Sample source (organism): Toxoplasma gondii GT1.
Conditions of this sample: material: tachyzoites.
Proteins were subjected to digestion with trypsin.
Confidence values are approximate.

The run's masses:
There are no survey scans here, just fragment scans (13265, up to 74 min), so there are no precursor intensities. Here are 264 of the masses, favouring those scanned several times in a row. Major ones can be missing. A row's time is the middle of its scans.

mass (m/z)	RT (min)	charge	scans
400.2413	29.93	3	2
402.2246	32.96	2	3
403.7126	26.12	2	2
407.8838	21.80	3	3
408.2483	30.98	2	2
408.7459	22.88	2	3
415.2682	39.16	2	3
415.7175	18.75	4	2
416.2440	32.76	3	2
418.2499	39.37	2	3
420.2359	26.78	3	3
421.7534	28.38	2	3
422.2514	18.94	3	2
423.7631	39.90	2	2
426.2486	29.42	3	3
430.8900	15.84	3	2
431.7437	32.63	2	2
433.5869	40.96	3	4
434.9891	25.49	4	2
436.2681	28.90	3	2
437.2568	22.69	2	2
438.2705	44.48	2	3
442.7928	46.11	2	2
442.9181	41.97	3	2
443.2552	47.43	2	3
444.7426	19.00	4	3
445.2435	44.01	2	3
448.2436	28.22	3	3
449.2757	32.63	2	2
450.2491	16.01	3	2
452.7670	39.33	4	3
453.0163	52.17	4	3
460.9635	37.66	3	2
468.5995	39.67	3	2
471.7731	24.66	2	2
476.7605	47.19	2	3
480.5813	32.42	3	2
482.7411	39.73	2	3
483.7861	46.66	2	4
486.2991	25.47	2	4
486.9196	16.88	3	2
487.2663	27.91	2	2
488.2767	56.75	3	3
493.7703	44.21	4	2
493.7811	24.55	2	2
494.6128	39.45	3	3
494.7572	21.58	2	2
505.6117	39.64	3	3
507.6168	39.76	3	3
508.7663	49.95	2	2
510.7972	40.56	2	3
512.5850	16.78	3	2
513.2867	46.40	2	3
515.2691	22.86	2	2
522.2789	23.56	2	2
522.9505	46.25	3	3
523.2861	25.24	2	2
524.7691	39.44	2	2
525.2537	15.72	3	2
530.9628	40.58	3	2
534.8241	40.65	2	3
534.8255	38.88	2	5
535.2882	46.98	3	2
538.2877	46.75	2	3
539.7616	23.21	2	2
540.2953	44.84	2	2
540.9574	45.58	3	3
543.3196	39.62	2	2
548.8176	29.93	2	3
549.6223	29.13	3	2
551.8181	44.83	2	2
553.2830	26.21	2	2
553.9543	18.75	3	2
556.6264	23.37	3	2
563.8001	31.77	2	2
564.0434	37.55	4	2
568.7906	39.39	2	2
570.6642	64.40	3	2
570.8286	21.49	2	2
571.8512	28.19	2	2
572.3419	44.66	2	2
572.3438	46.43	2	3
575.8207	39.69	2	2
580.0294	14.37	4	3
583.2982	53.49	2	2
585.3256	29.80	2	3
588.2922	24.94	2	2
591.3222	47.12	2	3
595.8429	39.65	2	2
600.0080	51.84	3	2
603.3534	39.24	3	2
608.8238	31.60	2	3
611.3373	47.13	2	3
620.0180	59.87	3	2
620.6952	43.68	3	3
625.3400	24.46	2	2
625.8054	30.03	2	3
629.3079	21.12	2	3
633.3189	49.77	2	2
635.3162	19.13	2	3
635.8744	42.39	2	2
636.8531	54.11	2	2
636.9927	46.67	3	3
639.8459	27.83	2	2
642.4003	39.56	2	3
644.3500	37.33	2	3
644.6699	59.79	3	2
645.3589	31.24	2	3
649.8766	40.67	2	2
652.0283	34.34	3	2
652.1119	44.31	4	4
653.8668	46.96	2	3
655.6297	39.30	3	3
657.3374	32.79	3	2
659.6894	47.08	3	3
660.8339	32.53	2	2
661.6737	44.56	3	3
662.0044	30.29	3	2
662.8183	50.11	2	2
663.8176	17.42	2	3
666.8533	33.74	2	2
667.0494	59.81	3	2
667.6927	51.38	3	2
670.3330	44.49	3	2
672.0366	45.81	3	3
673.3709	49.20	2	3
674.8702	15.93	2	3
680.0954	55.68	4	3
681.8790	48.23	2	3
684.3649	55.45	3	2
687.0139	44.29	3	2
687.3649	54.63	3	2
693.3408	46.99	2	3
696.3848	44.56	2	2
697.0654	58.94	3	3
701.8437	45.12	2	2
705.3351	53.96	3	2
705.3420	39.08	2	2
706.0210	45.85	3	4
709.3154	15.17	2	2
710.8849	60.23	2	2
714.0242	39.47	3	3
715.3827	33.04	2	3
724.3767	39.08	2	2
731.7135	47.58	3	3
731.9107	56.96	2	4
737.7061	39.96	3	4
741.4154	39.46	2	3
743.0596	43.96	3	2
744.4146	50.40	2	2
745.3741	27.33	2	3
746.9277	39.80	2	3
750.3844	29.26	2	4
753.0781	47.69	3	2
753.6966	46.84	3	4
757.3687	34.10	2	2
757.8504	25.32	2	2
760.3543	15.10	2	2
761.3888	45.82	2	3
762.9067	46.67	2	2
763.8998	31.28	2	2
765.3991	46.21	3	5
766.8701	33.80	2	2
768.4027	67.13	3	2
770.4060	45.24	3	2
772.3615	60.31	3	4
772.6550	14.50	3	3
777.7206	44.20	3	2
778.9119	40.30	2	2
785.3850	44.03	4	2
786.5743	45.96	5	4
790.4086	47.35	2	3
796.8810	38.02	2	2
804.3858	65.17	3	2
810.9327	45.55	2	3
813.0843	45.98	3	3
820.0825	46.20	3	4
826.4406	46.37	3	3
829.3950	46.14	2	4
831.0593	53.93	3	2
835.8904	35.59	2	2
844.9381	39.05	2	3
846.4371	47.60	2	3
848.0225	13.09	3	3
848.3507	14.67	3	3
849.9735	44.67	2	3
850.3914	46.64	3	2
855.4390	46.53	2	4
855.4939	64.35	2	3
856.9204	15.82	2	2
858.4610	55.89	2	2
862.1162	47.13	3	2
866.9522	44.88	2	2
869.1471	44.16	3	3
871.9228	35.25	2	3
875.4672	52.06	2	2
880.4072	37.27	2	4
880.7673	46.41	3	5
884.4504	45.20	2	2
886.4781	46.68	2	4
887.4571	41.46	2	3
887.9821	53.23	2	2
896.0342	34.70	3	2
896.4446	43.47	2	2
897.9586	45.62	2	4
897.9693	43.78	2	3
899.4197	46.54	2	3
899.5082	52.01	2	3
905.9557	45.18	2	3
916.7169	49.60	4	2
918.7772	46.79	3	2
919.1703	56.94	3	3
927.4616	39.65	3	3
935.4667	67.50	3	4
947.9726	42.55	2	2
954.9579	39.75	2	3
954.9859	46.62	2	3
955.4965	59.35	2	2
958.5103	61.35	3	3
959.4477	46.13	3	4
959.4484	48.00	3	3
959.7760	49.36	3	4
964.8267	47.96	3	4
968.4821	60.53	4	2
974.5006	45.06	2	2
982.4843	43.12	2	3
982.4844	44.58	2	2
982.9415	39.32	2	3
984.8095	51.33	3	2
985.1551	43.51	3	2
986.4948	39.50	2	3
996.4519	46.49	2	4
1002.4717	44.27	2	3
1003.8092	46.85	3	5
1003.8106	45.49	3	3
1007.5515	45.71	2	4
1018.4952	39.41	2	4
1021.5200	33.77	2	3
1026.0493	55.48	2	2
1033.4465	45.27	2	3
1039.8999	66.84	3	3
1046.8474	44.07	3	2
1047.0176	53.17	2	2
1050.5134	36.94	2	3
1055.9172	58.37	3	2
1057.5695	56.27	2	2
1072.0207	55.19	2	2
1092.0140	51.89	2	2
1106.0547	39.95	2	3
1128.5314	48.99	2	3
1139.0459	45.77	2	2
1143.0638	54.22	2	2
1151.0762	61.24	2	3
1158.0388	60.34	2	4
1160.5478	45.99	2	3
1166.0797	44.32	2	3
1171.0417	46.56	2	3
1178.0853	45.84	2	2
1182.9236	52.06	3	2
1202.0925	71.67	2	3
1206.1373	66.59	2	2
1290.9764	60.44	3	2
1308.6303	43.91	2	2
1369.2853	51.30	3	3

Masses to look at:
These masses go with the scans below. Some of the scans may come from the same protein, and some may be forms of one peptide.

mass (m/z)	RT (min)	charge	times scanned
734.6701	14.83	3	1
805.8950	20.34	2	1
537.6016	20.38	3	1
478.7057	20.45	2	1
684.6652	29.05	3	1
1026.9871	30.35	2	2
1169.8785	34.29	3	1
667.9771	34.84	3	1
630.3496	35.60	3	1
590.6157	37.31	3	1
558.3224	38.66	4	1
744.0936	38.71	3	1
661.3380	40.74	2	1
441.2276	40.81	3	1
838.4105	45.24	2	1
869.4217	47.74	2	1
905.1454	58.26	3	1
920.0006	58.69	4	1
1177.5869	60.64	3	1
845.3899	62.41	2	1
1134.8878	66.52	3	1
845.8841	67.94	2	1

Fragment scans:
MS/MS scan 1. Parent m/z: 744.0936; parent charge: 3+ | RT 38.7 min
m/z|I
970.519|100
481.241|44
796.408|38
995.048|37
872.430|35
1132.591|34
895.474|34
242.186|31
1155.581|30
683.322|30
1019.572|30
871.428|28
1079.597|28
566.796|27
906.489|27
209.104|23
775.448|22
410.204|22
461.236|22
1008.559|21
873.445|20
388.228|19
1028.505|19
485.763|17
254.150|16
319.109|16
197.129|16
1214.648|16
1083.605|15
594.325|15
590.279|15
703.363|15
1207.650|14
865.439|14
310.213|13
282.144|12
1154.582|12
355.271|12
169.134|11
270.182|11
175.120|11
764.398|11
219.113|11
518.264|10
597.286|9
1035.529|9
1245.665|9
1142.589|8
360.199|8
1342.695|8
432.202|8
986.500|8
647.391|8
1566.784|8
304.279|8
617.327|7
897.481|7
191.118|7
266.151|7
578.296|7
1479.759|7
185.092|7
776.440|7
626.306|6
Identified fragments: 970.519 y9, 995.048 y18 2+, 242.186 b2, 461.236 y4, 485.763 y9 2+, 1214.648 y11, 1083.605 y10, 590.279 y5, 703.363 y6, 310.213 PVI internal, 1342.695 y12, 647.391 PVILSH internal, 1566.784 y14, 1479.759 y13
Best candidate: LKPVILSHQMLPGLLEGQEK (confidence 99%)
Source protein: tyrosine--tRNA ligase (TGGT1_251880, S7V0F3)

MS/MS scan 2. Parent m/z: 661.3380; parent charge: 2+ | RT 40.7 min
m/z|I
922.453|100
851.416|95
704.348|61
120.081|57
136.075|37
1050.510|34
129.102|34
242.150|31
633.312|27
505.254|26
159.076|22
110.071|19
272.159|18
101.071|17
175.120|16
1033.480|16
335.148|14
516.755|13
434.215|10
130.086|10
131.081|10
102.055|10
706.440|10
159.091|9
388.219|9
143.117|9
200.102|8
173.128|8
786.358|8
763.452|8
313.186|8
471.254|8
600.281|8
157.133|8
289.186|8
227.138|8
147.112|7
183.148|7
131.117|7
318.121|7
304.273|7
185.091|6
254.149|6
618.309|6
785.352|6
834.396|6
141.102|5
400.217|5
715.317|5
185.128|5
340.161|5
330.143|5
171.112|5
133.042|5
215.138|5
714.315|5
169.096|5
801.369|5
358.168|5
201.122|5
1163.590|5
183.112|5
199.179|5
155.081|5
Identified fragments: 922.453 y8, 851.416 y7, 704.348 y6, 120.081 immonium F, 1050.510 y9, 242.150 LQ internal, 633.312 y5, 505.254 y4, 159.076 b2, 272.159 b3, 101.071 immonium Q, 175.120 y1, 1033.480 y9-NH3, 335.148 y2, 434.215 y3, 131.081 a2, 143.117 AV-CO internal, 200.102 QA internal, 313.186 ALQ internal, 471.254 b5, 157.133 AL-CO internal, 318.121 y2-NH3, 254.149 b3-H2O, 834.396 y7-NH3, 400.217 b4, 185.128 AL internal, 171.112 AV internal, 133.042 immonium C(cam), 1163.590 y10
Best candidate: SALQAFAQAVC(cam)R (confidence 99%)
Source protein: Anamorsin homolog (TGGT1_216900, S7ULY0)

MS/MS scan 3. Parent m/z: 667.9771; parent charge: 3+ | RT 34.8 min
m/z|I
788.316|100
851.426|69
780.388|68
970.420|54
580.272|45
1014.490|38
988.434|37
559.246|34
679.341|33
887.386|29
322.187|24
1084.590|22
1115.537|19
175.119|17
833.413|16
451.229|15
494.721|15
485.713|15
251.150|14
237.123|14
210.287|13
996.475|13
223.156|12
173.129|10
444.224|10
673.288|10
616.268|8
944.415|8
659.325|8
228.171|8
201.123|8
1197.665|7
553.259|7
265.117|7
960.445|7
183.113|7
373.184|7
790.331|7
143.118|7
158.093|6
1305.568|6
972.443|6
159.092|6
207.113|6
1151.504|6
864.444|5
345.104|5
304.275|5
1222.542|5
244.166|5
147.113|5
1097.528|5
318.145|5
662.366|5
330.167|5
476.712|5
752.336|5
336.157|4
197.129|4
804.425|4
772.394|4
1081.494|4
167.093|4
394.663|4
Identified fragments: 788.316 b8, 851.426 y7, 780.388 y6, 970.420 b10-H2O, 580.272 y4, 1014.490 y8, 988.434 b10, 559.246 b5, 679.341 y5, 887.386 b9, 322.187 y2, 1115.537 y9, 175.119 y1, 833.413 y7-H2O, 451.229 y3, 494.721 b10 2+, 485.713 b10-H2O 2+, 237.123 TY-CO internal, 996.475 y8-H2O, 173.129 VT-CO internal, 444.224 b4, 673.288 b7, 616.268 b6, 201.123 VT internal, 265.117 TY internal, 960.445 a10, 183.113 VT-H2O internal, 373.184 b3, 158.093 y1-NH3, 1305.568 b13-H2O, 1151.504 b11, 345.104 N(deam)GGD internal, 1222.542 b12, 1097.528 y9-H2O, 318.145 TYA-H2O internal, 330.167 TVE internal, 336.157 TYA internal, 394.663 b8 2+
Best candidate: RSEAN(deam)GGDVTYATVEEFR (confidence 99%)
Source protein: tyrosine--tRNA ligase (TGGT1_251880, S7V0F3)

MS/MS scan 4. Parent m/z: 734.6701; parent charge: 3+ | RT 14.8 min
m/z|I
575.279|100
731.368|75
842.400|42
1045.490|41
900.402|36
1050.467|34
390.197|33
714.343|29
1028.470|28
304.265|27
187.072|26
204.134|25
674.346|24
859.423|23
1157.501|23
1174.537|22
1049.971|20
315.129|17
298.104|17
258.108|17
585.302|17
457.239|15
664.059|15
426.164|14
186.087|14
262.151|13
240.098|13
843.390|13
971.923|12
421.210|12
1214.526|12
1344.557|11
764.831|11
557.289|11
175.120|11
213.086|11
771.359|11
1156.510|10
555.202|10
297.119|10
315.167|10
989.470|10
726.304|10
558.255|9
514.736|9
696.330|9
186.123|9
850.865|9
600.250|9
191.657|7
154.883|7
Identified fragments: 575.279 y6, 731.368 y8, 842.400 y9-NH3, 1045.490 y11, 900.402 b8, 390.197 y4, 714.343 b6, 1028.470 b9, 187.072 EG internal, 204.134 y2, 674.346 y7, 859.423 y9, 1157.501 b10, 1174.537 y12, 315.129 QEG internal, 258.108 EQ internal, 585.302 b5, 457.239 b4, 186.087 QG internal, 240.098 EQ-H2O internal, 421.210 y9-H2O 2+, 1214.526 b11, 764.831 b14 2+, 771.359 b7, 1156.510 y12-H2O, 297.119 QEG-H2O internal, 315.167 y3-H2O, 558.255 y6-NH3, 514.736 b9 2+, 696.330 b6-H2O, 186.123 y2-H2O
Best candidate: KQAEQEGEQEGEQGVGQGEGK (confidence 99%)
Source protein: E3 ubiquitin-protein ligase (TGGT1_203320, S7WAU3)

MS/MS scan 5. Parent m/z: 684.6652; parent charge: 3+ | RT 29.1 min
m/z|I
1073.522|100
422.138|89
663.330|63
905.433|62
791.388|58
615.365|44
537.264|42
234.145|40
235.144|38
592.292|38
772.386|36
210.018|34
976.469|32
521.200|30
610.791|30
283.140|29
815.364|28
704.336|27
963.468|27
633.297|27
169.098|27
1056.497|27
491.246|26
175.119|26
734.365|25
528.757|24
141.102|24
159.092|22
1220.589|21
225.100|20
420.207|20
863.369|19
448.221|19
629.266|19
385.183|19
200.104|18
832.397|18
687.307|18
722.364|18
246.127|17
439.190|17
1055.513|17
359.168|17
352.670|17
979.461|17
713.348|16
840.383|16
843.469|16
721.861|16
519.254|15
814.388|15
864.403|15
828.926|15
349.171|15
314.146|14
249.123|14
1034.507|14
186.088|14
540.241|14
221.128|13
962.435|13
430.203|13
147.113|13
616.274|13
Identified fragments: 1073.522 y12, 663.330 y7, 905.433 y10, 791.388 y9, 537.264 y12 2+, 234.145 y2, 592.292 y6, 976.469 y11, 283.140 PAN internal, 815.364 b8-NH3, 704.336 b7, 633.297 b6, 169.098 PA internal, 1056.497 y12-NH3, 491.246 y5, 734.365 y8, 141.102 PA-CO internal, 1220.589 y13, 420.207 y4, 448.221 b4, 385.183 QAAN internal, 200.104 QA internal, 832.397 b8, 687.307 b7-NH3, 246.127 y5 2+, 1055.513 y12-H2O, 359.168 b3-H2O, 979.461 b9, 519.254 b5, 814.388 b8-H2O, 349.171 y3, 314.146 NAQ internal, 249.123 b2, 186.088 AN internal, 221.128 a2, 962.435 b9-NH3, 147.113 y1, 616.274 b6-NH3
Best candidate: FTQAANAQFPANGAATAADSK (confidence 99%)
Source protein: NAC domain-containing protein (TGGT1_205558, S7W330)

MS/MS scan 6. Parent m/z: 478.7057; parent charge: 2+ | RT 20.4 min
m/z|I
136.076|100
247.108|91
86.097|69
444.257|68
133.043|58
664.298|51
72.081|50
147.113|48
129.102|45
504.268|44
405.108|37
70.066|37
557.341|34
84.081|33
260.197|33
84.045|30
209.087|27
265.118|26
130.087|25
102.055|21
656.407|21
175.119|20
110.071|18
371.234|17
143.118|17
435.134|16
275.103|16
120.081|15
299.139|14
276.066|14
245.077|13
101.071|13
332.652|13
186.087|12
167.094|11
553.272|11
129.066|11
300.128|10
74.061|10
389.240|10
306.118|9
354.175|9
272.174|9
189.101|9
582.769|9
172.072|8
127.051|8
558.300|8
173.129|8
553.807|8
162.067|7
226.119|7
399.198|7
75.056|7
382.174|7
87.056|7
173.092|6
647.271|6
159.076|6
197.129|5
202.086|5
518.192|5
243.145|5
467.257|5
Identified fragments: 136.076 immonium Y, 86.097 immonium L/I, 133.043 immonium C(cam), 664.298 y5, 147.113 y1, 129.102 y1-H2O, 504.268 y4, 405.108 C(cam)DE internal, 84.081 immonium K-NH3, 260.197 y2, 84.045 immonium E-H2O, 265.118 a2, 130.087 y1-NH3, 102.055 a1, 435.134 b3-H2O, 275.103 b2-H2O, 332.652 y5 2+, 389.240 y3, 647.271 y5-NH3, 518.192 C(cam)DEI internal
Best candidate: EYC(cam)DEIK (confidence 98%)
Source protein: tyrosine--tRNA ligase (TGGT1_251880, S7V0F3)

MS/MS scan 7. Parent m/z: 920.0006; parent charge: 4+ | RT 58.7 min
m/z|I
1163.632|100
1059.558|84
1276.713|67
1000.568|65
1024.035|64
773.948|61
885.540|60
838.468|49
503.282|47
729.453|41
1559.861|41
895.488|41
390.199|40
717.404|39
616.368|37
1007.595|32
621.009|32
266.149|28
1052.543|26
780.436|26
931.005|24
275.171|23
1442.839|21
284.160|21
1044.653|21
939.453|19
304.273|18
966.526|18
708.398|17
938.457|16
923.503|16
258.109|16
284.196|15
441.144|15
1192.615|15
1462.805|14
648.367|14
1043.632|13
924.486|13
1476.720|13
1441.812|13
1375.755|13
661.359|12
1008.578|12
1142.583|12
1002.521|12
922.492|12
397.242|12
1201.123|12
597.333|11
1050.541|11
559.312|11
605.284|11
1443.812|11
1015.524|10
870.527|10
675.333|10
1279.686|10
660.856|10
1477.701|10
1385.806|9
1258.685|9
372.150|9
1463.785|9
Identified fragments: 1163.632 y11, 1059.558 b20 2+, 1276.713 y12, 1000.568 y10, 1024.035 b19 2+, 773.948 b14 2+, 885.540 y9, 838.468 b15 2+, 503.282 y5, 729.453 y7, 1559.861 y15, 895.488 b16 2+, 390.199 y4, 717.404 b13 2+, 616.368 y6, 1007.595 b9, 621.009 b17 3+, 266.149 PSV-H2O internal, 780.436 y15 2+, 931.005 b17 2+, 275.171 y3, 284.160 PSV internal, 966.526 b18 2+, 708.398 b13-H2O 2+, 258.109 AAD internal, 1192.615 b23-NH3 2+, 1462.805 y14, 661.359 b12 2+ iso1, 1142.583 b22-H2O 2+, 922.492 b17-NH3 2+, 397.242 PSVL internal, 1201.123 b23 2+, 597.333 b16 3+, 1050.541 b20-H2O 2+, 559.312 b15 3+, 1015.524 b19-NH3 2+, 870.527 b8, 675.333 PSVLYD internal, 660.856 b12 2+, 1258.685 y12-H2O, 372.150 NAAD internal
Best candidate: KDTVLTVLHPDTIIENAADAPSVLYDGVLILDAGK (confidence 99%)
Source protein: Anamorsin homolog (TGGT1_216900, S7ULY0)

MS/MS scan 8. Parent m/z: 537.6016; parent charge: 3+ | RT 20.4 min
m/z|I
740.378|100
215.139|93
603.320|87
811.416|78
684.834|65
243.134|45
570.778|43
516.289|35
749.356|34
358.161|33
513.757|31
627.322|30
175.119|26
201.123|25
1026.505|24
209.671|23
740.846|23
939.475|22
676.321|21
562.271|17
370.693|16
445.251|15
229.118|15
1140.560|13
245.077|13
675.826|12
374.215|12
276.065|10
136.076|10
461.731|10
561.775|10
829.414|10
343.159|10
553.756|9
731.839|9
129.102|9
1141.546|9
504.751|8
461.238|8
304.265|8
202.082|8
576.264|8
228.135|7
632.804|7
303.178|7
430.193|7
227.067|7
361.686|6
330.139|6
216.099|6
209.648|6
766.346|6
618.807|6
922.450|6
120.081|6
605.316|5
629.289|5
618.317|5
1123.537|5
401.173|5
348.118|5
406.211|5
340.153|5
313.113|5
Identified fragments: 740.378 y7, 215.139 a2, 603.320 y6, 811.416 y8, 684.834 y13 2+, 243.134 b2, 570.778 y11 2+, 516.289 y5, 749.356 y14 2+, 358.161 b3, 513.757 y10 2+, 627.322 y12 2+, 175.119 y1, 201.123 DL-CO internal, 1026.505 y10, 740.846 y14-NH3 2+, 939.475 y9, 676.321 y13-NH3 2+, 562.271 y11-NH3 2+, 370.693 y7 2+, 445.251 y4, 229.118 DL internal, 1140.560 y11, 245.077 ED internal, 675.826 y13-H2O 2+, 374.215 y3, 461.731 y9-NH3 2+, 561.775 y11-H2O 2+, 343.159 DLN internal, 504.751 y10-H2O 2+, 461.238 y9-H2O 2+, 202.082 NS internal, 228.135 LN internal, 303.178 y2, 430.193 DLNS internal, 227.067 ED-H2O internal, 361.686 y7-H2O 2+, 330.139 NSQ internal, 216.099 SQ internal, 618.807 y12-NH3 2+, 922.450 y9-NH3, 618.317 y12-H2O 2+, 406.211 y8 2+, 340.153 b3-H2O
Best candidate: IEDLNSQAHSAAAQR (confidence 99%)
Source protein: NAC domain-containing protein (TGGT1_205558, S7W330)

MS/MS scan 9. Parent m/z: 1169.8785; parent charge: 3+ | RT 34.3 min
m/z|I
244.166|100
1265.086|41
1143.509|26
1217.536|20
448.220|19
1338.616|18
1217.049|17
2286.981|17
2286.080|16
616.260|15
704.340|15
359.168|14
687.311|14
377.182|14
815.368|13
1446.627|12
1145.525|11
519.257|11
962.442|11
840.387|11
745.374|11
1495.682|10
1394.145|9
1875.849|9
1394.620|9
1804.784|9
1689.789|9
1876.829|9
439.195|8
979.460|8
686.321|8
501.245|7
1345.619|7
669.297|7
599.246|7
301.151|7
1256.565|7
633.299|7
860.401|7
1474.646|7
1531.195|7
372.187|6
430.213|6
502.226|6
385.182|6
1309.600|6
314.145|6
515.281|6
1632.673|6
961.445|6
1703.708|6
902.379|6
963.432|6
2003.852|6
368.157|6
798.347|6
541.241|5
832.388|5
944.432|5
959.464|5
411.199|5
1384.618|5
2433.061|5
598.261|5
Compared with scan 5, the neutral mass is about 1455.64 Da heavier. Recurring here: that scan's b4, b5, b6, b7, b8 and b9. Moved by the same mass, divided by the ion's charge: that scan's y2 to 1689.789 (y16 here), y3 to 1804.784 (y17 here), y4 to 1875.849 (y18 here), y12 2+ to 1265.086 (y26 2+ here).
Identified fragments: 244.166 y2, 1265.086 y26 2+, 448.220 b4, 1338.616 y27 2+, 704.340 b7, 359.168 b3-H2O, 687.311 b7-NH3, 377.182 b3, 815.368 b8-NH3, 1446.627 b29 2+, 1145.525 y11, 519.257 b5, 962.442 b9-NH3, 745.374 y7, 1394.145 y28-NH3 2+, 1875.849 y18, 1804.784 y17, 1689.789 y16, 979.460 b9, 686.321 b7-H2O, 501.245 b5-H2O, 1345.619 y13, 301.151 TQA internal, 1256.565 y12-H2O, 633.299 b6, 860.401 y8, 1474.646 y14, 372.187 TQAA internal, 430.213 b4-H2O, 502.226 b5-NH3, 385.182 QAAN internal, 314.145 NAQ internal, 515.281 y5, 961.445 b9-H2O, 832.388 b8, 959.464 y9, 411.199 PANGA internal
Best candidate: FTQAANAQFPANGAATAADSKEAEGEVDETGVDPK (confidence 99%)
Source protein: NAC domain-containing protein (TGGT1_205558, S7W330)

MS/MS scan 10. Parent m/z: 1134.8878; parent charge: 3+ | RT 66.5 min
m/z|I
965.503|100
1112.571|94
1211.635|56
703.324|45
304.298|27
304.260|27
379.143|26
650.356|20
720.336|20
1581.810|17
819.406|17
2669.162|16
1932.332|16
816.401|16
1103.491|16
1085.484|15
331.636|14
Identified fragments: 965.503 y9, 1112.571 y10, 1211.635 y11, 703.324 b7, 379.143 b3, 650.356 y6, 720.336 PC(cam)VTYV internal, 1581.810 y14, 816.401 b8, 1085.484 b11-NH3
Best candidate: AFC(cam)PAGVIDGNPC(cam)VTYVEQLVFPAFGEFAVK (confidence 90%)
Source protein: tyrosine--tRNA ligase (TGGT1_251880, S7V0F3)

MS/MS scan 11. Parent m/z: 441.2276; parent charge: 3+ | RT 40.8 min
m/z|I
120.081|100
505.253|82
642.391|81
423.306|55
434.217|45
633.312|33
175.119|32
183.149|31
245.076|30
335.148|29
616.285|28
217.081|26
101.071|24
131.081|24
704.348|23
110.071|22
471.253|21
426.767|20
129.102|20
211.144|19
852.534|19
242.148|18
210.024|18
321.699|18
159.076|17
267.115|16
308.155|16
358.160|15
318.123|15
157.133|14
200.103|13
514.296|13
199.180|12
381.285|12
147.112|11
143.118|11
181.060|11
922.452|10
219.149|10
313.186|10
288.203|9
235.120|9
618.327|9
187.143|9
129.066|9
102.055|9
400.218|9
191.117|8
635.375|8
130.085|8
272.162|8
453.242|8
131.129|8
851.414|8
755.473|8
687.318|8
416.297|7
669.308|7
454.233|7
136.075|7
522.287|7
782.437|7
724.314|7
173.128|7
The same neutral mass as scan 2, at another charge and at about the same time. Shared peaks include that scan's y1, y2, y3, y4, y5, y6, y7 and y8.
Identified fragments: 120.081 immonium F, 505.253 y4, 434.217 y3, 633.312 y5, 175.119 y1, 335.148 y2, 616.285 y5-NH3, 101.071 immonium Q, 131.081 a2, 704.348 y6, 471.253 b5, 242.148 LQ internal, 159.076 b2, 318.123 y2-NH3, 200.103 QA internal, 922.452 y8, 313.186 ALQ internal, 618.327 b6, 400.218 b4, 272.162 b3, 453.242 b5-H2O, 851.414 y7, 687.318 y6-NH3, 454.233 b5-NH3
Best candidate: SALQAFAQAVC(cam)R (confidence 99%)
Source protein: Anamorsin homolog (TGGT1_216900, S7ULY0)

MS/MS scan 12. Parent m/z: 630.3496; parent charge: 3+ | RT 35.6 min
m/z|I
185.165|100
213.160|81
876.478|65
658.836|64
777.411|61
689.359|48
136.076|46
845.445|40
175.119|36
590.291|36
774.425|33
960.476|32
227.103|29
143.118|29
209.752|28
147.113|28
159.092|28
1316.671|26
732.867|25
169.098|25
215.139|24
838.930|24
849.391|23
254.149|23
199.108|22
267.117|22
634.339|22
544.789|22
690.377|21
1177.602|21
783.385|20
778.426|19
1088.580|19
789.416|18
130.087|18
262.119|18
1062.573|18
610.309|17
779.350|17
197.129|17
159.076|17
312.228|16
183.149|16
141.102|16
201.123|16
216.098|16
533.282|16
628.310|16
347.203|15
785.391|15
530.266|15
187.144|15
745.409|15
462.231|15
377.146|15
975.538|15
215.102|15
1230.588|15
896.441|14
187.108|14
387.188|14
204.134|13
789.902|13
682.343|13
Identified fragments: 185.165 a2, 213.160 b2, 876.478 y9, 777.411 y8, 147.113 y1, 732.867 y15 2+, 838.930 y17 2+, 690.377 y7, 1177.602 y12, 789.416 y16 2+, 130.087 y1-NH3, 1062.573 y11, 312.228 b3, 975.538 y10
Best candidate: VLVLSAEDSVVSAADASKK (confidence 99%)
Source protein: Anamorsin homolog (TGGT1_216900, S7ULY0)
Looks chimeric with: VDFNVPMKDGVVQDATR, charge 3, m/z 630.99; its peaks: 175.119 y1, 215.102 b2, 347.203 y3, 462.231 y4, 590.291 y5, 689.359 y6, 845.445 y8, 960.476 y9

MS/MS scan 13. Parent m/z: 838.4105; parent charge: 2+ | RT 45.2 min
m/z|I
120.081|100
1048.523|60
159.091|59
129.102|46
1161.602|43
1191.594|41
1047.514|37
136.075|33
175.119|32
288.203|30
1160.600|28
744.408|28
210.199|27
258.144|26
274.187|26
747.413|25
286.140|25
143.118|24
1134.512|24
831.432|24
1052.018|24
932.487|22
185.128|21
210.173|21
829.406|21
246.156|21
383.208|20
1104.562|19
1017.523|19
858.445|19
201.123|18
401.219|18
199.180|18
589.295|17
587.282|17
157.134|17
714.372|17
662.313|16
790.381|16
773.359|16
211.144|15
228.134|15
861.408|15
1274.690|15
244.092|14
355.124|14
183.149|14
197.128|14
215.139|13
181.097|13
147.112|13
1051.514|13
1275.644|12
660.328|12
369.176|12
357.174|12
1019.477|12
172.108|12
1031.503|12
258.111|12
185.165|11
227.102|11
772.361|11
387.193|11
Identified fragments: 159.091 immonium W, 1191.594 y10, 175.119 y1, 288.203 y2, 831.432 y6, 829.406 precursor-H2O 2+, 1104.562 y9, 1017.523 y8, 355.124 b4-NH3, 172.108 a2
Best candidate: QADGLSSSVWLEDLR (confidence 70%)
Source protein: E3 ubiquitin-protein ligase (TGGT1_203320, S7WAU3), if the peptide is right

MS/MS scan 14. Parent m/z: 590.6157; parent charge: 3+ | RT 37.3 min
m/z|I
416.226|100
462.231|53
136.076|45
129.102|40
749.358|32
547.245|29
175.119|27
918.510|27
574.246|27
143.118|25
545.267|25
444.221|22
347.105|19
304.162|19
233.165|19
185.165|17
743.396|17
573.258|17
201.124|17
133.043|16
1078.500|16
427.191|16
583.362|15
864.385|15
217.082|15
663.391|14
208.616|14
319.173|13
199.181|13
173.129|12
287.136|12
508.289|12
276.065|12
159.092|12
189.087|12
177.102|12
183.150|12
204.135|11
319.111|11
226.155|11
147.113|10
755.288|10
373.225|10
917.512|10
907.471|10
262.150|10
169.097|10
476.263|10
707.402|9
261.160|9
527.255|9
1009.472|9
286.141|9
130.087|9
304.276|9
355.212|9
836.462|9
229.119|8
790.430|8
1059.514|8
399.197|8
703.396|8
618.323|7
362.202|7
Identified fragments: 416.226 y4, 136.076 immonium Y, 749.358 y7, 175.119 y1, 545.267 y5, 743.396 b6, 133.043 immonium C(cam), 1078.500 b9, 583.362 b5, 864.385 y8, 208.616 y4 2+, 319.173 y3, 226.155 b2, 373.225 b3, 527.255 y5-H2O, 355.212 b3-H2O, 399.197 y4-NH3
Best candidate: KPFPLC(cam)YDGFEPSGR (confidence 99%)
Source protein: tyrosine--tRNA ligase (TGGT1_251880, S7V0F3)

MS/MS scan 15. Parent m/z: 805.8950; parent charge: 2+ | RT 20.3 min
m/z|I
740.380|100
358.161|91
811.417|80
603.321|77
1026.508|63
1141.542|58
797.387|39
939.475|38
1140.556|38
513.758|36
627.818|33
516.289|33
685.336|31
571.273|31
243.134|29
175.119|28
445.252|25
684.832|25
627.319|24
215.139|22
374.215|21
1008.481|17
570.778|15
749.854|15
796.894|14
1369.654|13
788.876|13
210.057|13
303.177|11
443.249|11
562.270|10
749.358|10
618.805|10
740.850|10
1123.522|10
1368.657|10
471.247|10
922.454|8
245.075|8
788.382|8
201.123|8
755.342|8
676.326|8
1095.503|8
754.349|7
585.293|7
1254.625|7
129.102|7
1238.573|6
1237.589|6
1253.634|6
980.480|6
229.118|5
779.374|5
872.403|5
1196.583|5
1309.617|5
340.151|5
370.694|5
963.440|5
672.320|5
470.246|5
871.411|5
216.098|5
The same neutral mass as scan 8, at another charge and at about the same time. The peaks in common include scan 8's y9, y10, y10 2+, y11, y11 2+, y12 2+, y13 2+ and y14 2+.
Identified fragments: 740.380 y7, 358.161 b3, 811.417 y8, 603.321 y6, 1026.508 y10, 797.387 precursor-NH3 2+, 939.475 y9, 1140.556 y11, 513.758 y10 2+, 627.818 y12 2+ iso1, 516.289 y5, 685.336 y13 2+ iso1, 243.134 b2, 175.119 y1, 445.252 y4, 684.832 y13 2+, 627.319 y12 2+, 215.139 a2, 374.215 y3, 1008.481 b9, 570.778 y11 2+, 749.854 y14 2+ iso1, 796.894 precursor-H2O 2+, 1369.654 y13 iso1, 303.177 y2, 443.249 a4, 562.270 y11-NH3 2+, 749.358 y14 2+, 618.805 y12-NH3 2+, 1123.522 y11-NH3, 1368.657 y13, 471.247 b4, 922.454 y9-NH3, 245.075 ED internal, 201.123 DL-CO internal, 676.326 y13-NH3 2+, 1095.503 b10, 585.293 b5, 1237.589 b12, 1253.634 y12, 980.480 a9, 229.118 DL internal, 340.151 b3-H2O, 370.694 y7 2+, 672.320 b6, 470.246 y9 2+, 871.411 b8, 216.098 SQ internal
Best candidate: IEDLNSQAHSAAAQR (confidence 99%)
Source protein: NAC domain-containing protein (TGGT1_205558, S7W330)

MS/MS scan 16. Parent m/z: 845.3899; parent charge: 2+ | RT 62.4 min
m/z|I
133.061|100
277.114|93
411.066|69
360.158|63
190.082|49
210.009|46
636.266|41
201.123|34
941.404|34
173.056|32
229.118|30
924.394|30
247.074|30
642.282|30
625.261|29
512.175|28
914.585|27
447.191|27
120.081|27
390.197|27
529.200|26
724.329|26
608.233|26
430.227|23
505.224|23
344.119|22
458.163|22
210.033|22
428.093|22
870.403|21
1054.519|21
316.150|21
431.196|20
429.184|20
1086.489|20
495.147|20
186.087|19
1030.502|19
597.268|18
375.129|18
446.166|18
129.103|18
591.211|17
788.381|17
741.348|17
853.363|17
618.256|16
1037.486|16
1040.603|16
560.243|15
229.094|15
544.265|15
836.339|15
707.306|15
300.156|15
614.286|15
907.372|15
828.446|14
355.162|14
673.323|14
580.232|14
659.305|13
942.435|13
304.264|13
Identified fragments: 133.061 y1, 277.114 y3, 360.158 IMD internal, 190.082 y2, 636.266 y6, 201.123 LS internal, 173.056 y2-NH3, 229.118 DI internal, 247.074 MD internal, 642.282 b6, 625.261 b6-NH3, 512.175 b5-NH3, 447.191 MDLS internal, 390.197 y4, 529.200 b5, 724.329 b7-NH3, 505.224 y5, 344.119 NND internal, 458.163 NNND internal, 870.403 b8, 1054.519 b10, 316.150 DLS internal, 431.196 AIMD internal, 186.087 b2, 741.348 b7, 853.363 b8-NH3, 618.256 y6-H2O, 1037.486 b10-NH3, 229.094 NN internal, 300.156 VEA internal, 614.286 a6
Best candidate: ANNNDIVEAIMDLSGN (confidence 99%)
Source protein: NAC domain-containing protein (TGGT1_205558, S7W330)

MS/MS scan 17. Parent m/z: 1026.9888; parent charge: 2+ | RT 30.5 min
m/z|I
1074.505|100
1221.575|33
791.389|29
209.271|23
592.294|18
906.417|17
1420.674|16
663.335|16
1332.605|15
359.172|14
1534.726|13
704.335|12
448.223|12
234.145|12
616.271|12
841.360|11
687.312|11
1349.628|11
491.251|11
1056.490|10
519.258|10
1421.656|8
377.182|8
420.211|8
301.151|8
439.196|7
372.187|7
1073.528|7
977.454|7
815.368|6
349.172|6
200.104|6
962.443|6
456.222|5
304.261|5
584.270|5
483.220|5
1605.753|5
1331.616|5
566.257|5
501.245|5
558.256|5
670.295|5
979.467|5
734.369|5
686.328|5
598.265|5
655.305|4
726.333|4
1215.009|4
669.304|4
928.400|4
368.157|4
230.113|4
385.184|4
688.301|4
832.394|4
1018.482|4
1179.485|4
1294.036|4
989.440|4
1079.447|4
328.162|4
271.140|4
Compared with scan 5, this peptide measures about 0.99 Da heavier. The peaks in common include that scan's y2, y3, y4, y5, y6, y7, y8 and y9. Shifted by that mass: scan 5's y10 to 906.417, y11 to 977.454, y12 to 1074.505, y13 to 1221.575.
Identified fragments: 1074.505 y12, 1221.575 y13, 791.389 y9, 592.294 y6, 906.417 y10, 1420.674 y15, 663.335 y7, 1332.605 y14-NH3, 359.172 b3-H2O, 1534.726 y16, 704.335 b7, 448.223 b4, 234.145 y2, 616.271 b6-NH3, 687.312 b7-NH3, 1349.628 y14, 491.251 y5, 1056.490 y12-H2O, 519.258 b5, 377.182 b3, 420.211 y4, 301.151 TQA internal, 372.187 TQAA internal, 977.454 y11, 815.368 b8-NH3, 349.172 y3, 200.104 QA internal, 962.443 b9-NH3, 483.220 PAN(deam)GAA internal, 1605.753 y17, 1331.616 y14-H2O, 501.245 b5-H2O, 979.467 b9, 734.369 y8, 686.328 b7-H2O, 230.113 TQ internal, 385.184 QAAN internal, 832.394 b8, 1018.482 precursor-NH3 2+, 328.162 AANA internal, 271.140 QAA internal
Best candidate: FTQAANAQFPAN(deam)GAATAADSK (confidence 99%)
Source protein: NAC domain-containing protein (TGGT1_205558, S7W330)

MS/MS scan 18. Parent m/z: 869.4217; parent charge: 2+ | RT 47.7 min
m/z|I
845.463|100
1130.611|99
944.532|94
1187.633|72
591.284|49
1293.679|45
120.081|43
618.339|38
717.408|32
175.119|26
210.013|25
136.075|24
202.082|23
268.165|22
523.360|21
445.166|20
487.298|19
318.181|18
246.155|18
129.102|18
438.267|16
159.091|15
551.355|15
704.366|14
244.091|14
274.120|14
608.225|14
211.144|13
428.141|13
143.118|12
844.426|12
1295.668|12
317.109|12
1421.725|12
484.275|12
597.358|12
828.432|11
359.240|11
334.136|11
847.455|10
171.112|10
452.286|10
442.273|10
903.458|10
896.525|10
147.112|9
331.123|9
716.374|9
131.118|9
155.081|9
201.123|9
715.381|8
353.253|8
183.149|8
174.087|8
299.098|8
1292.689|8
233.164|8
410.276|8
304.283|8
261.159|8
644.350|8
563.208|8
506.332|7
Identified fragments: 845.463 y7, 1130.611 y9, 944.532 y8, 1293.679 y10, 618.339 y5, 717.408 y6, 175.119 y1, 136.075 immonium Y, 202.082 b2, 445.166 b4, 487.298 y4, 246.155 y2, 159.091 immonium W, 244.091 DQ internal, 608.225 b5, 428.141 b4-NH3, 317.109 b3, 1421.725 y11, 828.432 y7-NH3, 359.240 y3, 331.123 SDQ internal, 174.087 a2, 299.098 b3-H2O
Best candidate: NSDQYWVQVMQIAR (confidence 99%)
Source protein: tyrosine--tRNA ligase (TGGT1_251880, S7V0F3)

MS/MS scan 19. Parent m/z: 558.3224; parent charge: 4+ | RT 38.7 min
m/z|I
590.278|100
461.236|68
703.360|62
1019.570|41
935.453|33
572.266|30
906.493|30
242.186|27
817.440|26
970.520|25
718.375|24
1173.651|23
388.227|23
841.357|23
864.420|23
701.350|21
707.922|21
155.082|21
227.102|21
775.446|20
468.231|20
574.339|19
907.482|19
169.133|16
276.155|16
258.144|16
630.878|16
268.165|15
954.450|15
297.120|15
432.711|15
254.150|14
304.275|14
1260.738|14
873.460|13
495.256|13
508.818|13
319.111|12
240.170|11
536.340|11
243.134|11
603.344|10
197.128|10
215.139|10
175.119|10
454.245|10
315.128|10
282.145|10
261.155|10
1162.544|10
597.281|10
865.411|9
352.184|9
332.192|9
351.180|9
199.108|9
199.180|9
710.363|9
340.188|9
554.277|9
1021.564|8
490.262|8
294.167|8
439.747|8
Same neutral mass as scan 1, in a different charge state and at about the same time. Shared peaks include that scan's b2, y4, y5, y6 and y9.
Identified fragments: 590.278 y5, 461.236 y4, 703.360 y6, 572.266 y5-H2O, 242.186 b2, 970.520 y9, 707.922 b13 2+, 574.339 b10 2+, 276.155 y2, 258.144 y2-H2O, 630.878 b11 2+, 268.165 LPG internal, 297.120 EGQ-H2O internal, 1260.738 b11, 873.460 y8, 508.818 b9 2+, 315.128 EGQ internal, 352.184 y6 2+
Best candidate: LKPVILSHQMLPGLLEGQEK (confidence 99%)
Source protein: tyrosine--tRNA ligase (TGGT1_251880, S7V0F3)

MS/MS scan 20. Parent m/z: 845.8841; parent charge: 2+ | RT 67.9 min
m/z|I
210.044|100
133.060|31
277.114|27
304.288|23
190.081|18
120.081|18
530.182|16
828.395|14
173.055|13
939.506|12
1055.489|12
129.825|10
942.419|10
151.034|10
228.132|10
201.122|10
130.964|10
Identified fragments: 133.060 y1, 277.114 y3, 190.081 y2, 530.182 b5, 173.055 y2-NH3, 1055.489 b10, 942.419 b9
Best candidate: AN(deam)NNDIVEAIMDLSGN (confidence 30%); alternatively ANN(deam)NDIVEAIMDLSGN (confidence 30%); alternatively ANNN(deam)DIVEAIMDLSGN (confidence 25%)
The site of the modification is ambiguous.
Source protein: NAC domain-containing protein (TGGT1_205558, S7W330)

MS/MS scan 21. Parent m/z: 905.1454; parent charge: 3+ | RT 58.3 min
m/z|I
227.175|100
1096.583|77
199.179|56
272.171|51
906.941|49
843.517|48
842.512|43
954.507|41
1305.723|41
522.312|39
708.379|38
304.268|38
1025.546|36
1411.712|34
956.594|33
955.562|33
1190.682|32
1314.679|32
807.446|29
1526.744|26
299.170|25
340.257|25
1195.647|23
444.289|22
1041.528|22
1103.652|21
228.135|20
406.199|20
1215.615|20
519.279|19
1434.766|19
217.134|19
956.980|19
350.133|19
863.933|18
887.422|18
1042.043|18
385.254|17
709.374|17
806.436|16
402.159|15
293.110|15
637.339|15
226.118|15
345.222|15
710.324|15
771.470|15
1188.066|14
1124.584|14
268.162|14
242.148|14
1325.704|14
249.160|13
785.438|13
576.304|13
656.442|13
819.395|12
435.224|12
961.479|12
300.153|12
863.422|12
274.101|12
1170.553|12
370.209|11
Identified fragments: 227.175 b2, 1096.583 y10, 199.179 a2, 272.171 y2, 906.941 y17 2+, 954.507 y8, 522.312 y4, 708.379 y6, 1025.546 y9, 1411.712 y13, 807.446 y7, 1526.744 y14, 340.257 b3, 1195.647 y11, 1041.528 y20 2+, 519.279 LIYE internal, 350.133 YEG internal, 385.254 y3, 402.159 SAQD internal, 293.110 YE internal, 637.339 y5, 242.148 VAA internal, 819.395 y15-NH3 2+, 300.153 EGL internal, 863.422 y16 2+
Best candidate: LLIYEGLVSAQDSEVAAFVADHLPR (confidence 99%)
Source protein: Anamorsin homolog (TGGT1_216900, S7ULY0)

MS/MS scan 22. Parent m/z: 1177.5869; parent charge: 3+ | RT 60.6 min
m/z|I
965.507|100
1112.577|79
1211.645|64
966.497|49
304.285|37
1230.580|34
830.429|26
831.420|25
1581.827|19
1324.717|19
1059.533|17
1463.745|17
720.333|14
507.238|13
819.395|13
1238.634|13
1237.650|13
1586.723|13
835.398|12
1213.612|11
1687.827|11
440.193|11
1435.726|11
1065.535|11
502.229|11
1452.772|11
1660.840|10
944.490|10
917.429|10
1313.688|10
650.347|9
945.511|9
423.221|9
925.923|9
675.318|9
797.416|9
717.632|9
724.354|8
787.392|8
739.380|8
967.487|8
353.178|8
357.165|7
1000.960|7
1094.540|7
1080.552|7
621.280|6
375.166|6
Relative to scan 10, this peptide measures about 128.10 Da heavier. Recurring here: that scan's y6, y9, y10, y11 and y14. Moved by the same mass: scan 10's b3 to 507.238 (b4 here), b7 to 831.420 (b8 here), b8 to 944.490 (b9 here).
Identified fragments: 965.507 y9, 1112.577 y10, 1211.645 y11, 1230.580 b12, 831.420 b8, 1581.827 y14, 1324.717 y12, 1059.533 b10, 720.333 PC(cam)VTYV internal, 507.238 b4, 1586.723 b15, 835.398 b16-H2O 2+, 1435.726 y13-NH3, 502.229 PAFGE internal, 1452.772 y13, 944.490 b9, 917.429 b17-NH3 2+, 650.347 y6, 925.923 b17 2+, 675.318 b6, 797.416 y7, 1094.540 y10-H2O
Best candidate: KAFC(cam)PAGVIDGNPC(cam)VTYVEQLVFPAFGEFAVK (confidence 99%)
Source protein: tyrosine--tRNA ligase (TGGT1_251880, S7V0F3)

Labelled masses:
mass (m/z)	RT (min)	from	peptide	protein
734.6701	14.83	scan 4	KQAEQEGEQEGEQGVGQGEGK	E3 ubiquitin-protein ligase (S7WAU3)
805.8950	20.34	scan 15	IEDLNSQAHSAAAQR	NAC domain-containing protein (S7W330)
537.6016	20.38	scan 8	IEDLNSQAHSAAAQR	NAC domain-containing protein (S7W330)
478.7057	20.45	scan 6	EYC(cam)DEIK	tyrosine--tRNA ligase (S7V0F3)
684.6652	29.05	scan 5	FTQAANAQFPANGAATAADSK	NAC domain-containing protein (S7W330)
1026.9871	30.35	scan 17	FTQAANAQFPAN(deam)GAATAADSK	NAC domain-containing protein (S7W330)
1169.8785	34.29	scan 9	FTQAANAQFPANGAATAADSKEAEGEVDETGVDPK	NAC domain-containing protein (S7W330)
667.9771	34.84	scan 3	RSEAN(deam)GGDVTYATVEEFR	tyrosine--tRNA ligase (S7V0F3)
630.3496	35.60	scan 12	VLVLSAEDSVVSAADASKK	Anamorsin homolog (S7ULY0)
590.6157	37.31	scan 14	KPFPLC(cam)YDGFEPSGR	tyrosine--tRNA ligase (S7V0F3)
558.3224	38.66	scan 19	LKPVILSHQMLPGLLEGQEK	tyrosine--tRNA ligase (S7V0F3)
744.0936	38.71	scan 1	LKPVILSHQMLPGLLEGQEK	tyrosine--tRNA ligase (S7V0F3)
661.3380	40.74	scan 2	SALQAFAQAVC(cam)R	Anamorsin homolog (S7ULY0)
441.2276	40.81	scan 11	SALQAFAQAVC(cam)R	Anamorsin homolog (S7ULY0)
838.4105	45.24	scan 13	QADGLSSSVWLEDLR (uncertain)	E3 ubiquitin-protein ligase (S7WAU3), if the peptide is right
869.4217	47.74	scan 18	NSDQYWVQVMQIAR	tyrosine--tRNA ligase (S7V0F3)
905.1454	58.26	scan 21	LLIYEGLVSAQDSEVAAFVADHLPR	Anamorsin homolog (S7ULY0)
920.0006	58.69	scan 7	KDTVLTVLHPDTIIENAADAPSVLYDGVLILDAGK	Anamorsin homolog (S7ULY0)
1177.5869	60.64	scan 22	KAFC(cam)PAGVIDGNPC(cam)VTYVEQLVFPAFGEFAVK	tyrosine--tRNA ligase (S7V0F3)
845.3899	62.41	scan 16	ANNNDIVEAIMDLSGN	NAC domain-containing protein (S7W330)
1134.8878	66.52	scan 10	AFC(cam)PAGVIDGNPC(cam)VTYVEQLVFPAFGEFAVK	tyrosine--tRNA ligase (S7V0F3)
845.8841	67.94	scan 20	AN(deam)NNDIVEAIMDLSGN (site uncertain)	NAC domain-containing protein (S7W330)

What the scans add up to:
- Scans 1, 3, 6, 10, 14, 18, 19 and 22: 7 peptides of tyrosine--tRNA ligase (TGGT1_251880, S7V0F3). These scans cover residues 221-235, 313-326, 386-392, 395-414 and 439-488 of its 540 residues.
- Scans 2, 7, 11, 12 and 21: 4 peptides of Anamorsin homolog (TGGT1_216900, S7ULY0). These scans cover residues 142-194, 215-226 and 253-277 of its 443 residues.
- Scans 5, 8, 9, 15, 16, 17 and 20: 4 peptides of NAC domain-containing protein (TGGT1_205558, S7W330). These scans cover residues 103-152 and 174-189 of its 189 residues.